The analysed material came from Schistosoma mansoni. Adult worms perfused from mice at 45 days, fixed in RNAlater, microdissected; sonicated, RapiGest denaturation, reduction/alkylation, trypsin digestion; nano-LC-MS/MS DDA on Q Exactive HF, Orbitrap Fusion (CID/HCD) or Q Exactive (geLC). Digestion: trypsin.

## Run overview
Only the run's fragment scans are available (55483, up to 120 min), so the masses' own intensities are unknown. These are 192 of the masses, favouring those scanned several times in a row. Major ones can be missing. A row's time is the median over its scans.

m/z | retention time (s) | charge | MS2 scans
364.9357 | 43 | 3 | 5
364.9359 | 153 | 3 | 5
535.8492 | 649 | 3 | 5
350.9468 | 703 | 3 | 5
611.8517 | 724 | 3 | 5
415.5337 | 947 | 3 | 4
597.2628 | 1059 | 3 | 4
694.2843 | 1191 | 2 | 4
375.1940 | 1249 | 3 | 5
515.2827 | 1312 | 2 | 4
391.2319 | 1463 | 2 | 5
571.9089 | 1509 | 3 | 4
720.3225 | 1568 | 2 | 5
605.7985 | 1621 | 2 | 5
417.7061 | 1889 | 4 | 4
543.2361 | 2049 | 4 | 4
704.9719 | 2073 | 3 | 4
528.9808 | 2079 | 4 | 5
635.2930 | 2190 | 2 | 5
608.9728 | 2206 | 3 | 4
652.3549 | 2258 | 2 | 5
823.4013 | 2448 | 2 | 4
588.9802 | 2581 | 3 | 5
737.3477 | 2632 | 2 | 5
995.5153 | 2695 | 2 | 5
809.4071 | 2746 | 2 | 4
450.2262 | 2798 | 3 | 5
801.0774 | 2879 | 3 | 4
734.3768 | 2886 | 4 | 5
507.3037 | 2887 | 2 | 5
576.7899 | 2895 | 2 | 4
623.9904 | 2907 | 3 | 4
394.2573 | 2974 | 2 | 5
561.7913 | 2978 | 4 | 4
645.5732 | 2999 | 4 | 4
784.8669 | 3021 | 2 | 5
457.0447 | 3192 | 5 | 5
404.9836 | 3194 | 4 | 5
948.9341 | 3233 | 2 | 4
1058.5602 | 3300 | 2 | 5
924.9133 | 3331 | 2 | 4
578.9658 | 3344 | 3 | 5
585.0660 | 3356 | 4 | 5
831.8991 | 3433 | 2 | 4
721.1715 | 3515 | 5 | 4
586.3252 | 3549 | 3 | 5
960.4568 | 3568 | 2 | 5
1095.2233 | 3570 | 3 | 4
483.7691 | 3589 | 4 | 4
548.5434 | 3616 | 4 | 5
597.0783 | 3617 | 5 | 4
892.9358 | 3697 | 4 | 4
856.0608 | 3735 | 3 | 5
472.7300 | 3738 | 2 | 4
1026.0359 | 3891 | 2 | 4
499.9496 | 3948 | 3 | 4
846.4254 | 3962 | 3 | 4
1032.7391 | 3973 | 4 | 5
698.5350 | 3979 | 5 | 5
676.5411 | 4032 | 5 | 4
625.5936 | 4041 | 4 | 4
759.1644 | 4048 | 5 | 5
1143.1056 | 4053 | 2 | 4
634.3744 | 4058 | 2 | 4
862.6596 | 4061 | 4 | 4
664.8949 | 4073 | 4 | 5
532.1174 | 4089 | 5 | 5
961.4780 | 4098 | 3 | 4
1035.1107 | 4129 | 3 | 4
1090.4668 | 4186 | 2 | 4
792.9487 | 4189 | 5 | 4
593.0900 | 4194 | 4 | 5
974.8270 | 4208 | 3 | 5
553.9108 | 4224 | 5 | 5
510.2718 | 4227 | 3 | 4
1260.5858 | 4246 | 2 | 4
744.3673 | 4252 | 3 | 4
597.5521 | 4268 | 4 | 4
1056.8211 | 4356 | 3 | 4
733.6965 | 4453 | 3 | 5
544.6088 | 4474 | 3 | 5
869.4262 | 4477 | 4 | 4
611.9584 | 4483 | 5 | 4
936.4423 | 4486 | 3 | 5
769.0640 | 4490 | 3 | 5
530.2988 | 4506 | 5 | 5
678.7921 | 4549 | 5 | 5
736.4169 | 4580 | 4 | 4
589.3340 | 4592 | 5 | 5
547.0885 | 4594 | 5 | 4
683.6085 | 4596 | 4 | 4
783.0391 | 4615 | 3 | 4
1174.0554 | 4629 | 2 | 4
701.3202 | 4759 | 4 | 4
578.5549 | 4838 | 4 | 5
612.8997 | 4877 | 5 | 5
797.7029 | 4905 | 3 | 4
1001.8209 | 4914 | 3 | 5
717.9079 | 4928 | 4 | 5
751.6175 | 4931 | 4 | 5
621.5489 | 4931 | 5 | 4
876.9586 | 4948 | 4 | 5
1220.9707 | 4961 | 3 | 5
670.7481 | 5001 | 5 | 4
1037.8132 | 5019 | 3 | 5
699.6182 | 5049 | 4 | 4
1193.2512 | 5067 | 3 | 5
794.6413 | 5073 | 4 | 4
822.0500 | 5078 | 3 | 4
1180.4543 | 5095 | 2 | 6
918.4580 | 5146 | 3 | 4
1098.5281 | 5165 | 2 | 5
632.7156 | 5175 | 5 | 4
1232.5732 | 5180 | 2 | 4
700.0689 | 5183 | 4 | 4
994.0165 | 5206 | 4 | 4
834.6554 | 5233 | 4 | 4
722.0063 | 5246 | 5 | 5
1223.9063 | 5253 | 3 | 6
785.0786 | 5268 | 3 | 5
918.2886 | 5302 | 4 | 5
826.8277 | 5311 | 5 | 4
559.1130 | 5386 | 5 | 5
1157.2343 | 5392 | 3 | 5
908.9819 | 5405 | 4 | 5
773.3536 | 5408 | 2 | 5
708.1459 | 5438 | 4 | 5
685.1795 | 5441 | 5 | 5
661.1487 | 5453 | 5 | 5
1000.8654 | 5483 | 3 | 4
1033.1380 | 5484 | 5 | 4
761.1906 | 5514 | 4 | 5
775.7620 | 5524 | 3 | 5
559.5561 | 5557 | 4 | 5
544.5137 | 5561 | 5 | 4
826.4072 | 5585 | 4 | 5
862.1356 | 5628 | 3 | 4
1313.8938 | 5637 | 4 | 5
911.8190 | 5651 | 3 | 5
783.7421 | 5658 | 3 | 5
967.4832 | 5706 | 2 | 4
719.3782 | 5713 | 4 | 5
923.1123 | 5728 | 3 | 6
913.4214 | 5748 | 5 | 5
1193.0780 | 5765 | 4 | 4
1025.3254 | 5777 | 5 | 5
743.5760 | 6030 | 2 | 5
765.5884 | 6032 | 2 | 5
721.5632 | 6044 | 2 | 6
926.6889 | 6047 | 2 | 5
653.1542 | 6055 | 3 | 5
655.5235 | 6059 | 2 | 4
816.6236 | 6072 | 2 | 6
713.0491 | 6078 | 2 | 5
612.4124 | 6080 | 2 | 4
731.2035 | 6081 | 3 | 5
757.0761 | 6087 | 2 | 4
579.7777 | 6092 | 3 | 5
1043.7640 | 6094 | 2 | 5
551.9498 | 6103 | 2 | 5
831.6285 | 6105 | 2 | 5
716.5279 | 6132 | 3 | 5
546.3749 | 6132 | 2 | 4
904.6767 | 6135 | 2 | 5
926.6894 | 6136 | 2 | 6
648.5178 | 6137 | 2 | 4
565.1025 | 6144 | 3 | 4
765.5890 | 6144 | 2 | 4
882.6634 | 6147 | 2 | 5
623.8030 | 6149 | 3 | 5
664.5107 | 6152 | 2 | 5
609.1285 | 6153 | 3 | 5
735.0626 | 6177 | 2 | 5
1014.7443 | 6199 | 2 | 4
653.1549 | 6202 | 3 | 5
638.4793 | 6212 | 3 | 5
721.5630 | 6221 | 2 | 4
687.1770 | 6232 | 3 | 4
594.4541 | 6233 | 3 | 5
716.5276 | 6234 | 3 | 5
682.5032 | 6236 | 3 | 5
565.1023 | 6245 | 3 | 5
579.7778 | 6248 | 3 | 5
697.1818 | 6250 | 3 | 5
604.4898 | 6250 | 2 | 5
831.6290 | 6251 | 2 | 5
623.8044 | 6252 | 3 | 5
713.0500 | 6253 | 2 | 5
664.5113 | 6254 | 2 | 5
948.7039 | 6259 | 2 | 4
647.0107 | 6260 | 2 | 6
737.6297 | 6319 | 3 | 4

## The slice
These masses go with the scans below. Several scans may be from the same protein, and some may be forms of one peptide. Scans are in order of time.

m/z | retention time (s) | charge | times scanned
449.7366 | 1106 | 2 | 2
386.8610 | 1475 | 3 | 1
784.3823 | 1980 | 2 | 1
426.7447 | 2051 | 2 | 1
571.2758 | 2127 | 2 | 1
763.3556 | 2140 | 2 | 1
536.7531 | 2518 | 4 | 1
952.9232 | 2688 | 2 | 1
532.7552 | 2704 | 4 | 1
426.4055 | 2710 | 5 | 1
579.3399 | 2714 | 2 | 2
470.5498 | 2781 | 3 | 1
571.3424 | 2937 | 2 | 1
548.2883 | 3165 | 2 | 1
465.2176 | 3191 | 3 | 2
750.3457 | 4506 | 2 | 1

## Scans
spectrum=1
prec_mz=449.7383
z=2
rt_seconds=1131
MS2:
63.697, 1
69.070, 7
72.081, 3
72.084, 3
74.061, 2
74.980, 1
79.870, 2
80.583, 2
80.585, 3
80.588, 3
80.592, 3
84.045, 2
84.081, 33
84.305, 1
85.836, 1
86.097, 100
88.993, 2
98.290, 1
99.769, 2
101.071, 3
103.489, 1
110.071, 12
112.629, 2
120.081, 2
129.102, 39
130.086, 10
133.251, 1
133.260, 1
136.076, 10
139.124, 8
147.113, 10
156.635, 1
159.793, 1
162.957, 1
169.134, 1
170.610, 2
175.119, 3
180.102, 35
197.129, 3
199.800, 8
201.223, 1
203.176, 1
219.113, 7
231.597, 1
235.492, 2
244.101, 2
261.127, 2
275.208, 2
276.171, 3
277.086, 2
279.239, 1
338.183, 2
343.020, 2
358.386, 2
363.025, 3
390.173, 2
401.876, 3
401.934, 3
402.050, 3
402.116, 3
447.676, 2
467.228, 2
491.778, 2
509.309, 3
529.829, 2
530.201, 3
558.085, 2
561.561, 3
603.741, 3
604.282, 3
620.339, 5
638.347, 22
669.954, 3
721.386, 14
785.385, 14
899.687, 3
Identified fragments: 147.113 y1+ +K | 275.208 y2+ +K | 509.309 y4+ +SF | 638.347 y5+ +E | 785.385 y6+ +M(ox) | 261.127 b2+ +IM(ox) | 390.173 b3+ +E | 129.102 y1-H2O+ | 130.086 y1-NH3+ | 620.339 y5-H2O+ | 721.386 y6-CH4SO+ | 197.129 b2-CH4SO+ | 84.045 E-H2O immonium | 84.081 K-NH3 immonium | 86.097 L/I immonium | 120.081 F immonium
Suggested sequence: IM(ox)ESFKK
Match probability: 0.99
Protein: Sodium/potassium-transporting ATPase subunit alpha (A0A3Q0KLP2)

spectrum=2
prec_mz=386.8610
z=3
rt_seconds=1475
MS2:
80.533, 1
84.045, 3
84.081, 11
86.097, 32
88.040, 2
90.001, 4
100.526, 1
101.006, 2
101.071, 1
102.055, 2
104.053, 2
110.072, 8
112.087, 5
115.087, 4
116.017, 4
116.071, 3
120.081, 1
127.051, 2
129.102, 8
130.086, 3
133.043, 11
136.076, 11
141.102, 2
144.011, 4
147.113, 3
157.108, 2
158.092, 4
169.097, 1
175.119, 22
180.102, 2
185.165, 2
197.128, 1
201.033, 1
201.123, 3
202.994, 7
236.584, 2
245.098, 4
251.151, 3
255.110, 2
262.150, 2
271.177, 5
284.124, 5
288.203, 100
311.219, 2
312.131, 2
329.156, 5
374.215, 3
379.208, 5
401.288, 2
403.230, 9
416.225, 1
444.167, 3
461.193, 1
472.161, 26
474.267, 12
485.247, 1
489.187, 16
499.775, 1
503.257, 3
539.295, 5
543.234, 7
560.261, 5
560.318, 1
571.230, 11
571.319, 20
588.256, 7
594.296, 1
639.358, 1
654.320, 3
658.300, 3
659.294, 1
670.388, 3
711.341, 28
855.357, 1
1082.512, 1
Identified fragments: 175.119 y1+ +R | 288.203 y2+ +I | 403.230 y3+ +D | 474.267 y4+ +A | 571.319 y5+ +P | 670.388 y6+ +V | 499.775 y9++ +GDR | 489.187 b4+ | 245.098 b4++ | 588.256 b5+ +V | 157.108 y1-H2O+ | 158.092 y1-NH3+ | 271.177 y2-NH3+ | 472.161 b4-NH3+ | 236.584 b4-NH3++ | 571.230 b5-NH3+ | 133.043 a1+ | 461.193 a4+ | 560.261 a5+ | 141.102 int. PA-CO | 169.097 int. PA | 197.128 int. VP | 284.124 int. PAD | 329.156 int. GDR | 86.097 L/I immonium | 88.040 D immonium | 112.087 R-NH3 immonium
Suggested sequence: C(cam)GDRVPADIR
Match probability: 0.99
Protein: Sodium/potassium-transporting ATPase subunit alpha (A0A3Q0KLP2)

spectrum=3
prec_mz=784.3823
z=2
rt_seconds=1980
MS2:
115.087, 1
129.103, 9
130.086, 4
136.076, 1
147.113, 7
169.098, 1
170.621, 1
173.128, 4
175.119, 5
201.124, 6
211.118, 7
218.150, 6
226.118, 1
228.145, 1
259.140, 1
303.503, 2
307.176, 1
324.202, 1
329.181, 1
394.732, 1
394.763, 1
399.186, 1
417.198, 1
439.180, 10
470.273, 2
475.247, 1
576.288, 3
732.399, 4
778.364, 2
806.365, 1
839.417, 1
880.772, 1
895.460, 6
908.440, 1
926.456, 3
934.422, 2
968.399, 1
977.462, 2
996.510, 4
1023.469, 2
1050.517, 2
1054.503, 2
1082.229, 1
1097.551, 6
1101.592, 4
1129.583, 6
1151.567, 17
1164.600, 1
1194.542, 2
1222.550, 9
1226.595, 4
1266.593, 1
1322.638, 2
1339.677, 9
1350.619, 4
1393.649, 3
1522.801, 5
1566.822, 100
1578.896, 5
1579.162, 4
Identified fragments: 147.113 y1+ +K | 218.150 y2+ +A | 839.417 y8+ | 926.456 y9+ +S | 1151.567 y11+ +PQ | 576.288 y11++ | 1266.593 y12+ +D | 201.124 b2+ +LS | 417.198 b4+ +TD | 1222.550 b12+ | 1350.619 b13+ +Q | 129.103 y1-H2O+ | 130.086 y1-NH3+ | 329.181 y3-NH3+ | 908.440 y9-H2O+ | 399.186 b4-H2O+ | 173.128 a2+
Suggested sequence: LSTDPQSGLTAEQAK, carrying a sodium ion in place of a proton (+21.982 Da) at an undetermined site
Match probability: 0.90
Protein: Sodium/potassium-transporting ATPase subunit alpha (A0A3Q0KLP2)

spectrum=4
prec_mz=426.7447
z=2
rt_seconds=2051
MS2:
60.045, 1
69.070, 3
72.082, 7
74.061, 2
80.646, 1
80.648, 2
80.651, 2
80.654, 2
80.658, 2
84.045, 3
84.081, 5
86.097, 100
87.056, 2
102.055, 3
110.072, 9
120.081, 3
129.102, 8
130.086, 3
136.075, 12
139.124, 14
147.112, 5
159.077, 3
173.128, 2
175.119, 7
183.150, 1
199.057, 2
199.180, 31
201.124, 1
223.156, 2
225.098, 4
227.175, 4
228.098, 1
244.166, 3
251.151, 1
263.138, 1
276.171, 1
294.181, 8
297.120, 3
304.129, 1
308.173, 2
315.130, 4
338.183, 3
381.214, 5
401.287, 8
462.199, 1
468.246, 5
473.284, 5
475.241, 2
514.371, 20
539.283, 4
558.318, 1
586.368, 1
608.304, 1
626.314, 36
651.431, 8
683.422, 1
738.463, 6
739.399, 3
Identified fragments: 147.112 y1+ +K | 294.181 y2+ +F | 381.214 y3+ +S | 468.246 y4+ +S | 539.283 y5+ +A | 626.314 y6+ +S | 739.399 y7+ +I | 227.175 b2+ +II | 129.102 y1-H2O+ | 130.086 y1-NH3+ | 276.171 y2-H2O+ | 608.304 y6-H2O+ | 199.180 a2+ | 159.077 int. SA | 60.045 S immonium | 84.081 K-NH3 immonium | 86.097 L/I immonium | 120.081 F immonium
Suggested sequence: IISASSFK
Match probability: 0.99
Protein: Sodium/potassium-transporting ATPase subunit alpha (A0A3Q0KLP2)
Likely co-fragmented peptide: ISHLLLR [z=2] - 175.119 y1+ | 201.124 b2+ | 338.183 b3+ | 401.287 y3+ | 514.371 y4+ | 651.431 y5+ | 738.463 y6+

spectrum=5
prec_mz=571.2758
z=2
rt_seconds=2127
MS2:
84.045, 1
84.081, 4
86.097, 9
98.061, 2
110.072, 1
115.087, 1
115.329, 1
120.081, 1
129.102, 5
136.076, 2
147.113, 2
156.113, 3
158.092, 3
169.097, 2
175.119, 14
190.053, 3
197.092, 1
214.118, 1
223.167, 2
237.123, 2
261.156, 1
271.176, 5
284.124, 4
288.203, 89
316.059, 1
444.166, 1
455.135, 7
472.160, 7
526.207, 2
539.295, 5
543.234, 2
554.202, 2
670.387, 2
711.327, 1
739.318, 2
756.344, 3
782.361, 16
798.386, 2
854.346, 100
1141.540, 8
Compared with scan 2, this peptide measures about 17.02 Da lighter. Shared peaks include that scan's y1+, y2+ and y6+. Moved by the same mass: that scan's b4+ to 472.160.
Identified fragments: 175.119 y1+ +R | 288.203 y2+ +I | 670.387 y6+ | 316.059 b3+ +C(pyrocam)GD | 472.160 b4+ +R | 739.318 b7+ +VPA | 854.346 b8+ +D | 158.092 y1-NH3+ | 271.176 y2-NH3+ | 455.135 b4-NH3+ | 554.202 b5-NH3+ | 444.166 a4+ | 711.327 a7+ | 1141.540 parent+ | 169.097 int. PA | 284.124 int. PAD | 86.097 L/I immonium
Suggested sequence: C(pyrocam)GDRVPADIR
Match probability: 0.70
Other contenders: something unlisted (confidence 0.30)
Protein: Sodium/potassium-transporting ATPase subunit alpha (A0A3Q0KLP2), if the peptide is right

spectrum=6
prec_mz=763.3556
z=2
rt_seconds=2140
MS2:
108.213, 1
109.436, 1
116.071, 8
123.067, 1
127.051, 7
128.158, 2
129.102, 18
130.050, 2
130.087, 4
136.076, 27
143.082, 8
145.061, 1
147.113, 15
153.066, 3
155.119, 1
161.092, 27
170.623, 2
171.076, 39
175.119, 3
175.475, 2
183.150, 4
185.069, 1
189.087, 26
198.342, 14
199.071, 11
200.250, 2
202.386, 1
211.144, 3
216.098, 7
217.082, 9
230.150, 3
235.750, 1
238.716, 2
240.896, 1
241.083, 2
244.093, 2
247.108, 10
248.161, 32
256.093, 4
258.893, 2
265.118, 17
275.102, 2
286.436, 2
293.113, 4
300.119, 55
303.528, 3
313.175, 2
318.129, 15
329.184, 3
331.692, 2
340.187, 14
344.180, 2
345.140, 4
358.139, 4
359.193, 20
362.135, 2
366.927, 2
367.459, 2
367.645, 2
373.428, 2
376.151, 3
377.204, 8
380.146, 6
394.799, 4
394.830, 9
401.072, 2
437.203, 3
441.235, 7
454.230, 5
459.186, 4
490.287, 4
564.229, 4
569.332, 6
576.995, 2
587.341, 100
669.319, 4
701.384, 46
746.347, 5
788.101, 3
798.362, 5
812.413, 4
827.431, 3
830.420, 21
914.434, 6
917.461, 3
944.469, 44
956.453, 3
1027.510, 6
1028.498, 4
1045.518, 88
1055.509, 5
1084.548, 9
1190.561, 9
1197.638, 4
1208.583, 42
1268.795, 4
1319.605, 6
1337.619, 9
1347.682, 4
Identified fragments: 147.113 y1+ +K | 248.161 y2+ +T | 377.204 y3+ +E | 490.287 y4+ +L | 587.341 y5+ +P | 701.384 y6+ +N | 830.420 y7+ +E | 944.469 y8+ +N | 1045.518 y9+ +T | 1208.583 y10+ +Y | 1337.619 y11+ +E | 669.319 y11++ | 189.087 b2+ +TS | 318.129 b3+ +E | 129.102 y1-H2O+ | 130.087 y1-NH3+ | 230.150 y2-H2O+ | 359.193 y3-H2O+ | 569.332 y5-H2O+ | 812.413 y7-H2O+ | 1027.510 y9-H2O+ | 1028.498 y9-NH3+ | 1190.561 y10-H2O+ | 1319.605 y11-H2O+ | 171.076 b2-H2O+ | 300.119 b3-H2O+ | 564.229 b5-H2O+ | 161.092 a2+ | 183.150 int. PL-CO | 199.071 int. SE-H2O | 211.144 int. PL | 216.098 int. TN | 217.082 int. SE | 244.093 int. NE | 247.108 int. YT-H2O | 265.118 int. YT | 275.102 int. EY-H2O | 293.113 int. EY | 340.187 int. PLE | 344.180 int. LET | 345.140 int. TNE | 362.135 int. SEY-H2O | 380.146 int. SEY | 441.235 int. PLET | 454.230 int. ENPL | 459.186 int. TNEN | 136.076 Y immonium
Suggested sequence: TSEYTNENPLETK
Match probability: 0.99
Protein: Sodium/potassium-transporting ATPase subunit alpha (A0A3Q0KLP2)

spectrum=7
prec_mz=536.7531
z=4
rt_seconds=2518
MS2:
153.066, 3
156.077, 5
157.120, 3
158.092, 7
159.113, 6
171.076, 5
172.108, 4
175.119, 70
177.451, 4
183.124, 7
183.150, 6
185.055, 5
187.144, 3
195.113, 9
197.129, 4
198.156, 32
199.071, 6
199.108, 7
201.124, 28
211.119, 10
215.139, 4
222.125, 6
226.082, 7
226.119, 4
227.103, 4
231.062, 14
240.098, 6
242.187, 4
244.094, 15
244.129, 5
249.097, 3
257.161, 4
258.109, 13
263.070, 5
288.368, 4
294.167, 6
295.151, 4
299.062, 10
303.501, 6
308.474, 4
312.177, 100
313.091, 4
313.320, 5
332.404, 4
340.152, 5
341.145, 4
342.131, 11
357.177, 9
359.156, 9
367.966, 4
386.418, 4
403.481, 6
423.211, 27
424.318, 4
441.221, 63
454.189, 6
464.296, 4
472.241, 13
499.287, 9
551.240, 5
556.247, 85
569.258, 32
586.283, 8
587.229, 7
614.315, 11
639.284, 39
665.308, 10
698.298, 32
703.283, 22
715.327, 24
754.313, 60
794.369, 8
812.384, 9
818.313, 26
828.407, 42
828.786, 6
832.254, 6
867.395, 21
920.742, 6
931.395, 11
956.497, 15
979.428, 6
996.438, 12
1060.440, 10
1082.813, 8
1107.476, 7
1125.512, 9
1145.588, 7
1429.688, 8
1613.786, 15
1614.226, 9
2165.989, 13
Identified fragments: 175.119 y1+ +R | 312.177 y2+ +H | 441.221 y3+ +E | 556.247 y4+ +D | 703.283 y5+ +M(ox) | 818.313 y6+ +D | 931.395 y7+ +L | 1060.440 y8+ +E | 1429.688 y11+ +LKQ | 244.129 b2+ +KD | 359.156 b3+ +D | 472.241 b4+ +L | 586.283 b5+ +N | 715.327 b6+ +E | 828.407 b7+ +L | 956.497 b8+ +K | 158.092 y1-NH3+ | 294.167 y2-H2O+ | 295.151 y2-NH3+ | 423.211 y3-H2O+ | 639.284 y5-CH4SO+ | 754.313 y6-CH4SO+ | 867.395 y7-CH4SO+ | 996.438 y8-CH4SO+ | 226.119 b2-H2O+ | 227.103 b2-NH3+ | 341.145 b3-H2O+ | 342.131 b3-NH3+ | 171.076 b3-H2O++ | 569.258 b5-NH3+ | 698.298 b6-NH3+ | 226.082 int. NE-H2O | 231.062 int. DD | 240.098 int. QE-H2O | 242.187 int. LK | 244.094 int. NE | 257.161 int. KQ | 258.109 int. QE | 263.070 int. DM(ox) | 357.177 int. LNE | 499.287 int. ELKQ
Suggested sequence: KDDLNELKQELDM(ox)DEHR
Match probability: 0.99
Protein: Sodium/potassium-transporting ATPase subunit alpha (A0A3Q0KLP2)

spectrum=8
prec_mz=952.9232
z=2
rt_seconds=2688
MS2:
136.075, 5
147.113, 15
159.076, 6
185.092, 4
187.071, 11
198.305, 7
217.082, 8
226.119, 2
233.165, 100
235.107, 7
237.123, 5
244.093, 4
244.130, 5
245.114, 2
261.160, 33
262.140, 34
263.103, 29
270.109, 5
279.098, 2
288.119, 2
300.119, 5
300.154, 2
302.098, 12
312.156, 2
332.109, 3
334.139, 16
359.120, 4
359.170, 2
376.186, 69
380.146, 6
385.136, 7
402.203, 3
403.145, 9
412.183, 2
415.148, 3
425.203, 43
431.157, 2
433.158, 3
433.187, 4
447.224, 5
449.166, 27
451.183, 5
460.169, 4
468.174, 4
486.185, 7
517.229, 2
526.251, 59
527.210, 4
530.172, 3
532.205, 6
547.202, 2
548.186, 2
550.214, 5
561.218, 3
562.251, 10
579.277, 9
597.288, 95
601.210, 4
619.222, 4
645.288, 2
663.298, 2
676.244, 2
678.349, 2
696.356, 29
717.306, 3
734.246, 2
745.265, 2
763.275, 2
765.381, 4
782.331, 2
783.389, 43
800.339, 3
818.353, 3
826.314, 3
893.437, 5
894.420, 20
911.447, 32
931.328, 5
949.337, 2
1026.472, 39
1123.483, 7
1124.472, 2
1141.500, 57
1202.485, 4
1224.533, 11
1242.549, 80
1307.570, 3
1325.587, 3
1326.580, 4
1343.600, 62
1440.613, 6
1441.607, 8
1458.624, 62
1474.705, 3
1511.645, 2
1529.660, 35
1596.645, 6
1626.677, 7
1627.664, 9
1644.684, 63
Identified fragments: 147.113 y1+ +K | 262.140 y2+ +D | 425.203 y3+ +Y | 526.251 y4+ +T | 597.288 y5+ +A | 696.356 y6+ +V | 783.389 y7+ +S | 911.447 y8+ +Q | 1026.472 y9+ +D | 1141.500 y10+ +D | 1242.549 y11+ +T | 1343.600 y12+ +T | 1458.624 y13+ +D | 1529.660 y14+ +A | 1644.684 y15+ +D | 261.160 b2+ +IF | 376.186 b3+ +D | 447.224 b4+ +A | 562.251 b5+ +D | 663.298 b6+ +T | 244.130 y2-H2O+ | 245.114 y2-NH3+ | 579.277 y5-H2O+ | 678.349 y6-H2O+ | 765.381 y7-H2O+ | 893.437 y8-H2O+ | 894.420 y8-NH3+ | 1123.483 y10-H2O+ | 1124.472 y10-NH3+ | 1224.533 y11-H2O+ | 1325.587 y12-H2O+ | 1326.580 y12-NH3+ | 1440.613 y13-H2O+ | 1441.607 y13-NH3+ | 1511.645 y14-H2O+ | 1627.664 y15-NH3+ | 645.288 b6-H2O+ | 1626.677 b15-NH3+ | 233.165 a2+ | 159.076 int. DA-CO | 187.071 int. DA | 217.082 int. DT | 235.107 int. FD-CO | 244.093 int. DQ | 263.103 int. FD | 270.109 int. ADT-H2O | 279.098 int. YD | 288.119 int. ADT | 302.098 int. DAD | 332.109 int. TDD | 334.139 int. FDA | 359.120 int. DDQ | 380.146 int. TYD | 403.145 int. DADT | 433.158 int. DTTD | 449.166 int. FDAD | 451.183 int. ATYD | 460.169 int. TDDQ | 136.075 Y immonium
Suggested sequence: IFDADTTDDQSVATYDK
Match probability: 0.99
Protein: Sodium/potassium-transporting ATPase subunit alpha (A0A3Q0KLP2)

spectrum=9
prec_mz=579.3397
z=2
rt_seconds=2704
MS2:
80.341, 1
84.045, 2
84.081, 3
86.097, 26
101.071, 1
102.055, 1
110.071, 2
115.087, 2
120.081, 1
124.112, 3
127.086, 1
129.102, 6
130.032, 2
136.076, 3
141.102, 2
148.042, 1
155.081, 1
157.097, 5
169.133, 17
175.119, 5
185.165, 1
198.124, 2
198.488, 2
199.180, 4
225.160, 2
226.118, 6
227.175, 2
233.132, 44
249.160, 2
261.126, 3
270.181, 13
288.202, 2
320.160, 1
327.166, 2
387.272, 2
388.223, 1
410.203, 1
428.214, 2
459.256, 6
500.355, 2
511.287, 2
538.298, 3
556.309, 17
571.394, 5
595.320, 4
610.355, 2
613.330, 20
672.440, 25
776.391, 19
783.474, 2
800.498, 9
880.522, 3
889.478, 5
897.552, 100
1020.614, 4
Identified fragments: 175.119 y1+ +R | 288.202 y2+ +I | 387.272 y3+ +V | 500.355 y4+ +L | 571.394 y5+ +A | 672.440 y6+ +T | 800.498 y7+ +Q | 897.552 y8+ +P | 261.126 b2+ +M(ox)I | 783.474 y7-NH3+ | 880.522 y8-NH3+ | 233.132 a2+ | 198.124 int. PQ-CO | 226.118 int. PQ | 327.166 int. PQT | 511.287 int. PQTAL | 610.355 int. PQTALV | 84.045 Q-NH3 immonium | 86.097 L/I immonium | 101.071 Q immonium
Suggested sequence: M(ox)IPQTALVIR
Match probability: 0.99
Protein: Sodium/potassium-transporting ATPase subunit alpha (A0A3Q0KLP2)

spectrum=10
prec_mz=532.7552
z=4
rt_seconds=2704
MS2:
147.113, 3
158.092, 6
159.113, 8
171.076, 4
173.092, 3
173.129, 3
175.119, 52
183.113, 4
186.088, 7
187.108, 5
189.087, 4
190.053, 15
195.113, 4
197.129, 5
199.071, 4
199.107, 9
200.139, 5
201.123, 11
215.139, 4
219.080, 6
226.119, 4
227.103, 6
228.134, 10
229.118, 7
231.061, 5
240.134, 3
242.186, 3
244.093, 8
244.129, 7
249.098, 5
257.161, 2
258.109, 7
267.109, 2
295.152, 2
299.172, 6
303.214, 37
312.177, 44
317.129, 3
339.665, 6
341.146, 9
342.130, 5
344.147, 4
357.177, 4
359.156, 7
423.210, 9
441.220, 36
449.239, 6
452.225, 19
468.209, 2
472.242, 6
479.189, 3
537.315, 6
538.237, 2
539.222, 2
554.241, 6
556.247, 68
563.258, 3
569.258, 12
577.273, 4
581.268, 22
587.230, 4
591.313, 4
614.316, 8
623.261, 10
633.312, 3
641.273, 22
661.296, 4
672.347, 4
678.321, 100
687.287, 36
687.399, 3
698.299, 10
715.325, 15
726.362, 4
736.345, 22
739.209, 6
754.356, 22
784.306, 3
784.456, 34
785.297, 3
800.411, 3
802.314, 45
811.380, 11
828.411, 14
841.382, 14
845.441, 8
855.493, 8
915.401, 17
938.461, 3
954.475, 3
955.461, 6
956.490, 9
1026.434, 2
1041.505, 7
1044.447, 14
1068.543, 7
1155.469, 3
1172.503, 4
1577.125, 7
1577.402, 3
Compared with scan 7, this peptide measures about 15.99 Da lighter. The peaks in common include scan 7's b3+, b4+, b6+, b7+, y1+, y2+, y3+ and y4+. Moved by the same mass: that scan's y5+ to 687.287, y6+ to 802.314, y7+ to 915.401, y8+ to 1044.447.
Identified fragments: 175.119 y1+ +R | 312.177 y2+ +H | 441.220 y3+ +E | 556.247 y4+ +D | 186.088 y4+++ | 687.287 y5+ +M | 344.147 y5++ | 802.314 y6+ +D | 915.401 y7+ +L | 1044.447 y8+ +E | 1172.503 y9+ +Q | 244.129 b2+ +KD | 359.156 b3+ +D | 472.242 b4+ +L | 715.325 b6+ +NE | 828.411 b7+ +L | 158.092 y1-NH3+ | 295.152 y2-NH3+ | 423.210 y3-H2O+ | 538.237 y4-H2O+ | 539.222 y4-NH3+ | 784.306 y6-H2O+ | 1026.434 y8-H2O+ | 1155.469 y9-NH3+ | 226.119 b2-H2O+ | 227.103 b2-NH3+ | 341.146 b3-H2O+ | 342.130 b3-NH3+ | 171.076 b3-H2O++ | 569.258 b5-NH3+ | 698.299 b6-NH3+ | 811.380 b7-NH3+ | 800.411 a7+ | 200.139 int. LN-CO | 201.123 int. DL-CO | 228.134 int. LN | 229.118 int. DL | 231.061 int. DD | 242.186 int. LK | 244.093 int. NE | 249.098 int. EH-H2O | 257.161 int. KQ | 258.109 int. QE | 267.109 int. EH | 357.177 int. LNE
Suggested sequence: KDDLNELKQELDMDEHR
Match probability: 0.99
Protein: Sodium/potassium-transporting ATPase subunit alpha (A0A3Q0KLP2)

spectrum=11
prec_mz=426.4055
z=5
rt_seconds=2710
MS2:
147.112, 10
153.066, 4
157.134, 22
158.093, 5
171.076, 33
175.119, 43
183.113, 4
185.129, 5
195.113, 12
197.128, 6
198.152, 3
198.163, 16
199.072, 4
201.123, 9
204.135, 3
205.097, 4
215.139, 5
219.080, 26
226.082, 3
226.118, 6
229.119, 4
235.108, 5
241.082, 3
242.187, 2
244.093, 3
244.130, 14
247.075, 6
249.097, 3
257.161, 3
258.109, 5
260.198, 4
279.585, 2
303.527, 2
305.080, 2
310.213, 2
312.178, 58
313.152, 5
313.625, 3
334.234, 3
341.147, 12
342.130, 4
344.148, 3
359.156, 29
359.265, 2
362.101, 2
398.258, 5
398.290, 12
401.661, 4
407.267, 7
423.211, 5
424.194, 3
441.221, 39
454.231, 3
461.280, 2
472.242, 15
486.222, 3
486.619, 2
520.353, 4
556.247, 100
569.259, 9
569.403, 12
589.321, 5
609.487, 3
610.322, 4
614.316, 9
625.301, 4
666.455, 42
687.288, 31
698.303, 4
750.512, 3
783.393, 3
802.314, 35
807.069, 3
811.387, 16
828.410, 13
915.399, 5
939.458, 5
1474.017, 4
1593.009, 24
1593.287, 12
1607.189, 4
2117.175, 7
The same neutral mass as scan 10, at another charge and at about the same time. The peaks in common include that scan's y1+, y2+, y3+, y4+, y5+, y5++, y6+ and y7+.
Identified fragments: 175.119 y1+ +R | 312.178 y2+ +H | 441.221 y3+ +E | 556.247 y4+ +D | 687.288 y5+ +M | 344.148 y5++ | 802.314 y6+ +D | 401.661 y6++ | 915.399 y7+ +L | 244.130 b2+ +KD | 359.156 b3+ +D | 472.242 b4+ +L | 828.410 b7+ +NEL | 158.093 y1-NH3+ | 423.211 y3-H2O+ | 424.194 y3-NH3+ | 226.118 b2-H2O+ | 341.147 b3-H2O+ | 342.130 b3-NH3+ | 171.076 b3-H2O++ | 454.231 b4-H2O+ | 569.259 b5-NH3+ | 698.303 b6-NH3+ | 811.387 b7-NH3+ | 201.123 int. DL-CO | 219.080 int. DM-CO | 226.082 int. NE-H2O | 229.119 int. DL | 242.187 int. LK | 244.093 int. NE | 247.075 int. DM | 257.161 int. KQ | 258.109 int. QE | 362.101 int. DMD | 486.222 int. QELD
Suggested sequence: KDDLNELKQELDMDEHR
Match probability: 0.99
Protein: Sodium/potassium-transporting ATPase subunit alpha (A0A3Q0KLP2)

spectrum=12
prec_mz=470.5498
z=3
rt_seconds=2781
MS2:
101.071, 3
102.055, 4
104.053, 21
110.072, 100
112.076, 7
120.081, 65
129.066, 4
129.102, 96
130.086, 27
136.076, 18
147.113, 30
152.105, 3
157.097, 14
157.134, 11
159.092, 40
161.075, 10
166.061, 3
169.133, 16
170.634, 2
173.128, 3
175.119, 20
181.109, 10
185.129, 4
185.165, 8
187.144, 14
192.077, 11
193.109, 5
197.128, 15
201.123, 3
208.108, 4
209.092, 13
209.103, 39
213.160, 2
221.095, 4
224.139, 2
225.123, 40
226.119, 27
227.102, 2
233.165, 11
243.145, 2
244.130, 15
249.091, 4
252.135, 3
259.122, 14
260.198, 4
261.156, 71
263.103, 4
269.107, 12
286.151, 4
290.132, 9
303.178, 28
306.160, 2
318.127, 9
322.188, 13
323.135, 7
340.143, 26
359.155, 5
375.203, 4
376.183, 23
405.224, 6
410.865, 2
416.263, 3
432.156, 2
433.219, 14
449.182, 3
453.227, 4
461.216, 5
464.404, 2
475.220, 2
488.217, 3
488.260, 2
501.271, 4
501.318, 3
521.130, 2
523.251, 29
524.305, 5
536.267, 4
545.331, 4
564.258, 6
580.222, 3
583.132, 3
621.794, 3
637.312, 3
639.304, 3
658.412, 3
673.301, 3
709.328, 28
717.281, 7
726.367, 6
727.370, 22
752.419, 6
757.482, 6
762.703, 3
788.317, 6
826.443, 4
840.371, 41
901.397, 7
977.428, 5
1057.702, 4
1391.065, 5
Identified fragments: 147.113 y1+ +K | 261.156 y2+ +N | 376.183 y3+ +D | 523.251 y4+ +F | 709.328 y5+ +W | 840.371 y6+ +M | 977.428 y7+ +H | 249.091 b2+ +M(ox)T | 129.102 y1-H2O+ | 130.086 y1-NH3+ | 243.145 y2-H2O+ | 244.130 y2-NH3+ | 359.155 y3-NH3+ | 637.312 b6-CH4SO+ | 221.095 a2+ | 157.134 int. IA-CO | 181.109 int. AH-CO | 185.129 int. IA | 209.103 int. AH | 263.103 int. FD | 269.107 int. HM | 290.132 int. MW-CO | 318.127 int. MW | 322.188 int. IAH | 340.143 int. AHM | 449.182 int. WFD | 453.227 int. IAHM | 580.222 int. MWFD | 104.053 M immonium | 110.072 H immonium | 120.081 F immonium | 159.092 W immonium
Suggested sequence: M(ox)TIAHMWFDNK
Match probability: 0.99
Protein: Sodium/potassium-transporting ATPase subunit alpha (A0A3Q0KLP2)

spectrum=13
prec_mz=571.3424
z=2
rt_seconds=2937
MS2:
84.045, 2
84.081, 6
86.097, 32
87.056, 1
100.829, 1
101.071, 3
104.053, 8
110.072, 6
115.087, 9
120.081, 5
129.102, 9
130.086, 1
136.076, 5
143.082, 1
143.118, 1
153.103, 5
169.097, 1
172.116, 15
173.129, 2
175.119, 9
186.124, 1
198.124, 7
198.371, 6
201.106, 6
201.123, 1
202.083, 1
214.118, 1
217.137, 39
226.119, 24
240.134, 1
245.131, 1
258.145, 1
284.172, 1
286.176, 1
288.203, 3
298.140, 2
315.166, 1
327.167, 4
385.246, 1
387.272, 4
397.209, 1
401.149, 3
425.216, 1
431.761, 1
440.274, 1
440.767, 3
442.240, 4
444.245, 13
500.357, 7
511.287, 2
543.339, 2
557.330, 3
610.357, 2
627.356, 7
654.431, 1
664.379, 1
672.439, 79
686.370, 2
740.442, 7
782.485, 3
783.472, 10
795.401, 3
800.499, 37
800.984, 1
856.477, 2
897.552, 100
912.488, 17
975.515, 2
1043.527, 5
Compared with scan 9, this peptide measures about 15.99 Da lighter. The peaks in common include scan 9's y1+, y2+, y3+, y4+, y6+, y7+ and y8+. Moved by the same mass: that scan's b2+ to 245.131.
Identified fragments: 175.119 y1+ +R | 288.203 y2+ +I | 387.272 y3+ +V | 500.357 y4+ +L | 672.439 y6+ +TA | 800.499 y7+ +Q | 897.552 y8+ +P | 245.131 b2+ +MI | 654.431 y6-H2O+ | 782.485 y7-H2O+ | 783.472 y7-NH3+ | 440.274 y8-H2O++ | 440.767 y8-NH3++ | 217.137 a2+ | 198.124 int. PQ-CO | 226.119 int. PQ | 286.176 int. TAL | 327.167 int. PQT | 385.246 int. TALV | 511.287 int. PQTAL | 610.357 int. PQTALV | 84.045 Q-NH3 immonium | 86.097 L/I immonium | 101.071 Q immonium | 104.053 M immonium
Suggested sequence: MIPQTALVIR
Match probability: 0.99
Protein: Sodium/potassium-transporting ATPase subunit alpha (A0A3Q0KLP2)

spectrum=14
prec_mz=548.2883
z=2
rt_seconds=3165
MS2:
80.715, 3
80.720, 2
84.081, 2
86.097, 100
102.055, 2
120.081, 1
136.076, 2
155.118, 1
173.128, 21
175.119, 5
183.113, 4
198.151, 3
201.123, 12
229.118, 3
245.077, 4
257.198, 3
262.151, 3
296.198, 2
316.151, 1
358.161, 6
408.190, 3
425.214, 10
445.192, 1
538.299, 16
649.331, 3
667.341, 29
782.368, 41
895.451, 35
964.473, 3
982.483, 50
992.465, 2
Identified fragments: 175.119 y1+ +R | 262.151 y2+ +S | 425.214 y3+ +Y | 538.299 y4+ +L | 667.341 y5+ +E | 782.368 y6+ +D | 895.451 y7+ +L | 982.483 y8+ +S | 201.123 b2+ +IS | 408.190 y3-NH3+ | 649.331 y5-H2O+ | 964.473 y8-H2O+ | 183.113 b2-H2O+ | 296.198 b3-H2O+ | 173.128 a2+ | 229.118 int. LD | 245.077 int. DE | 316.151 int. SLD | 358.161 int. LDE | 445.192 int. SLDE | 86.097 L/I immonium | 102.055 E immonium | 136.076 Y immonium
Suggested sequence: ISLDELYSR
Match probability: 0.99
Protein: Sodium/potassium-transporting ATPase subunit alpha (A0A3Q0KLP2)

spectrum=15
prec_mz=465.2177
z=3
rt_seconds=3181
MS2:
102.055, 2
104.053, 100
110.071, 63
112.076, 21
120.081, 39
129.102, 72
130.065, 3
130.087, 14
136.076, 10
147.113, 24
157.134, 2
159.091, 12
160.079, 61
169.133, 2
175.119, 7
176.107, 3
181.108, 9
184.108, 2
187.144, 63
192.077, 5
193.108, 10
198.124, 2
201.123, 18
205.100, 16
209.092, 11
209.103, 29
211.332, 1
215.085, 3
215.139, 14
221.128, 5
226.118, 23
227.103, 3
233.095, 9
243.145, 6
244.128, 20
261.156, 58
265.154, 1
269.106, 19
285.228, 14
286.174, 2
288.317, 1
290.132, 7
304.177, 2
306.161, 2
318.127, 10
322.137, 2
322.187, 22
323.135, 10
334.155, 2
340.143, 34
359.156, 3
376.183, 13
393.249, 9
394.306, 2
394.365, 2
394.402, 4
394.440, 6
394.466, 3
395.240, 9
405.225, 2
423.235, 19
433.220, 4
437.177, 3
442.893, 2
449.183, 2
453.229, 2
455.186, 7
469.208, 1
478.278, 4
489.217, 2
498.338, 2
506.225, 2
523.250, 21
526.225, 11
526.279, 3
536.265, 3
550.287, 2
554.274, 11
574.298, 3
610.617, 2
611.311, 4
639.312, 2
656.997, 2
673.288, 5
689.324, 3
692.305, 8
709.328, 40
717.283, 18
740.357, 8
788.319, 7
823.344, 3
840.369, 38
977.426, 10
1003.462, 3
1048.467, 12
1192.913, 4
Compared with scan 12, this peptide measures about 16.00 Da lighter. The peaks in common include scan 12's y1+, y2+, y3+, y4+, y5+, y6+ and y7+. Shifted by that mass: scan 12's b2+ to 233.095.
Identified fragments: 147.113 y1+ +K | 261.156 y2+ +N | 376.183 y3+ +D | 523.250 y4+ +F | 709.328 y5+ +W | 840.369 y6+ +M | 977.426 y7+ +H | 489.217 y7++ | 1048.467 y8+ +A | 233.095 b2+ +MT | 554.274 b5+ +IAH | 129.102 y1-H2O+ | 130.087 y1-NH3+ | 243.145 y2-H2O+ | 244.128 y2-NH3+ | 359.156 y3-NH3+ | 506.225 y4-NH3+ | 692.305 y5-NH3+ | 823.344 y6-NH3+ | 215.085 b2-H2O+ | 536.265 b5-H2O+ | 334.155 b6-H2O++ | 205.100 a2+ | 526.279 a5+ | 181.108 int. AH-CO | 187.144 int. TI-CO | 209.103 int. AH | 215.139 int. TI | 269.106 int. HM | 286.174 int. TIA | 290.132 int. MW-CO | 318.127 int. MW | 322.187 int. IAH | 340.143 int. AHM | 423.235 int. TIAH | 449.183 int. WFD | 453.229 int. IAHM | 455.186 int. HMW | 526.225 int. AHMW | 104.053 M immonium | 110.071 H immonium | 120.081 F immonium | 159.091 W immonium
Suggested sequence: MTIAHMWFDNK
Match probability: 0.99
Protein: Sodium/potassium-transporting ATPase subunit alpha (A0A3Q0KLP2)

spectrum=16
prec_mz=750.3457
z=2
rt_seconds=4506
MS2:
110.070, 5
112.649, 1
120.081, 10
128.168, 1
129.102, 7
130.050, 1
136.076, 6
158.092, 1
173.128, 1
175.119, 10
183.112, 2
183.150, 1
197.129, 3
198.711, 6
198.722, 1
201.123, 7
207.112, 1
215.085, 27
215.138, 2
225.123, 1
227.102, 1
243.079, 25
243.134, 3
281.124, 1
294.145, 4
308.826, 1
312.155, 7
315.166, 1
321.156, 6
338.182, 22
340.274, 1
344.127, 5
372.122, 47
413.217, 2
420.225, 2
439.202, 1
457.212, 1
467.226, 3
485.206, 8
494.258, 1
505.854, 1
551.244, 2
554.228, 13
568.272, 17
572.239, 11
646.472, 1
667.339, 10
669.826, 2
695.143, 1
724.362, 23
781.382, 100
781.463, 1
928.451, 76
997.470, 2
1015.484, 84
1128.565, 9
Identified fragments: 175.119 y1+ +R | 338.182 y2+ +Y | 467.226 y3+ +E | 568.272 y4+ +T | 667.339 y5+ +V | 724.362 y6+ +G | 781.382 y7+ +G | 928.451 y8+ +F | 1015.484 y9+ +S | 1128.565 y10+ +L | 243.079 b2+ +C(pyrocam)V | 372.122 b3+ +E | 485.206 b4+ +L | 572.239 b5+ +S | 158.092 y1-NH3+ | 321.156 y2-NH3+ | 551.244 y4-NH3+ | 997.470 y9-H2O+ | 554.228 b5-H2O+ | 215.085 a2+ | 344.127 a3+ | 457.212 a4+ | 173.128 int. LS-CO | 183.112 int. LS-H2O | 201.123 int. LS | 215.138 int. EL-CO | 225.123 int. EL-H2O | 243.134 int. EL | 315.166 int. GGVT | 120.081 F immonium | 136.076 Y immonium
Suggested sequence: C(pyrocam)VELSFGGVTEYR
Match probability: 0.75
Other contenders: something unlisted (confidence 0.25)
Protein: Sodium/potassium-transporting ATPase subunit alpha (A0A3Q0KLP2), if the peptide is right

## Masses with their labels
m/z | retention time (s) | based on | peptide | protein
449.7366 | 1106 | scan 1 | IM(ox)ESFKK | Sodium/potassium-transporting ATPase subunit alpha (A0A3Q0KLP2)
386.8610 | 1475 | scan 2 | C(cam)GDRVPADIR | Sodium/potassium-transporting ATPase subunit alpha (A0A3Q0KLP2)
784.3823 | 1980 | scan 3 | LSTDPQSGLTAEQAK + a sodium ion in place of a proton (+21.982 Da) (site open) | Sodium/potassium-transporting ATPase subunit alpha (A0A3Q0KLP2)
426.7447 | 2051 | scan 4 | IISASSFK | Sodium/potassium-transporting ATPase subunit alpha (A0A3Q0KLP2)
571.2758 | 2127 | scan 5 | C(pyrocam)GDRVPADIR (uncertain) | Sodium/potassium-transporting ATPase subunit alpha (A0A3Q0KLP2), if the peptide is right
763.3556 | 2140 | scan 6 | TSEYTNENPLETK | Sodium/potassium-transporting ATPase subunit alpha (A0A3Q0KLP2)
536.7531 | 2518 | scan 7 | KDDLNELKQELDM(ox)DEHR | Sodium/potassium-transporting ATPase subunit alpha (A0A3Q0KLP2)
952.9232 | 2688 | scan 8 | IFDADTTDDQSVATYDK | Sodium/potassium-transporting ATPase subunit alpha (A0A3Q0KLP2)
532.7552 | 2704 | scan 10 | KDDLNELKQELDMDEHR | Sodium/potassium-transporting ATPase subunit alpha (A0A3Q0KLP2)
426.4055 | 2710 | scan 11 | KDDLNELKQELDMDEHR | Sodium/potassium-transporting ATPase subunit alpha (A0A3Q0KLP2)
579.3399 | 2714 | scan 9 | M(ox)IPQTALVIR | Sodium/potassium-transporting ATPase subunit alpha (A0A3Q0KLP2)
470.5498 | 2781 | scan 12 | M(ox)TIAHMWFDNK | Sodium/potassium-transporting ATPase subunit alpha (A0A3Q0KLP2)
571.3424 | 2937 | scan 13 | MIPQTALVIR | Sodium/potassium-transporting ATPase subunit alpha (A0A3Q0KLP2)
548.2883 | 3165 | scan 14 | ISLDELYSR | Sodium/potassium-transporting ATPase subunit alpha (A0A3Q0KLP2)
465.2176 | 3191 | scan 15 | MTIAHMWFDNK | Sodium/potassium-transporting ATPase subunit alpha (A0A3Q0KLP2)
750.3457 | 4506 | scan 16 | C(pyrocam)VELSFGGVTEYR (uncertain) | Sodium/potassium-transporting ATPase subunit alpha (A0A3Q0KLP2), if the peptide is right

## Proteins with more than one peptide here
- Scans 1, 2, 3, 4, 6, 7, 8, 9, 10, 11, 12, 13, 14 and 15: 10 peptides of Sodium/potassium-transporting ATPase subunit alpha (A0A3Q0KLP2). These scans cover residues 25-65, 153-169, 191-208, 224-236 and 382-409 of its 1019 residues. Scans 5 and 16 may belong here too.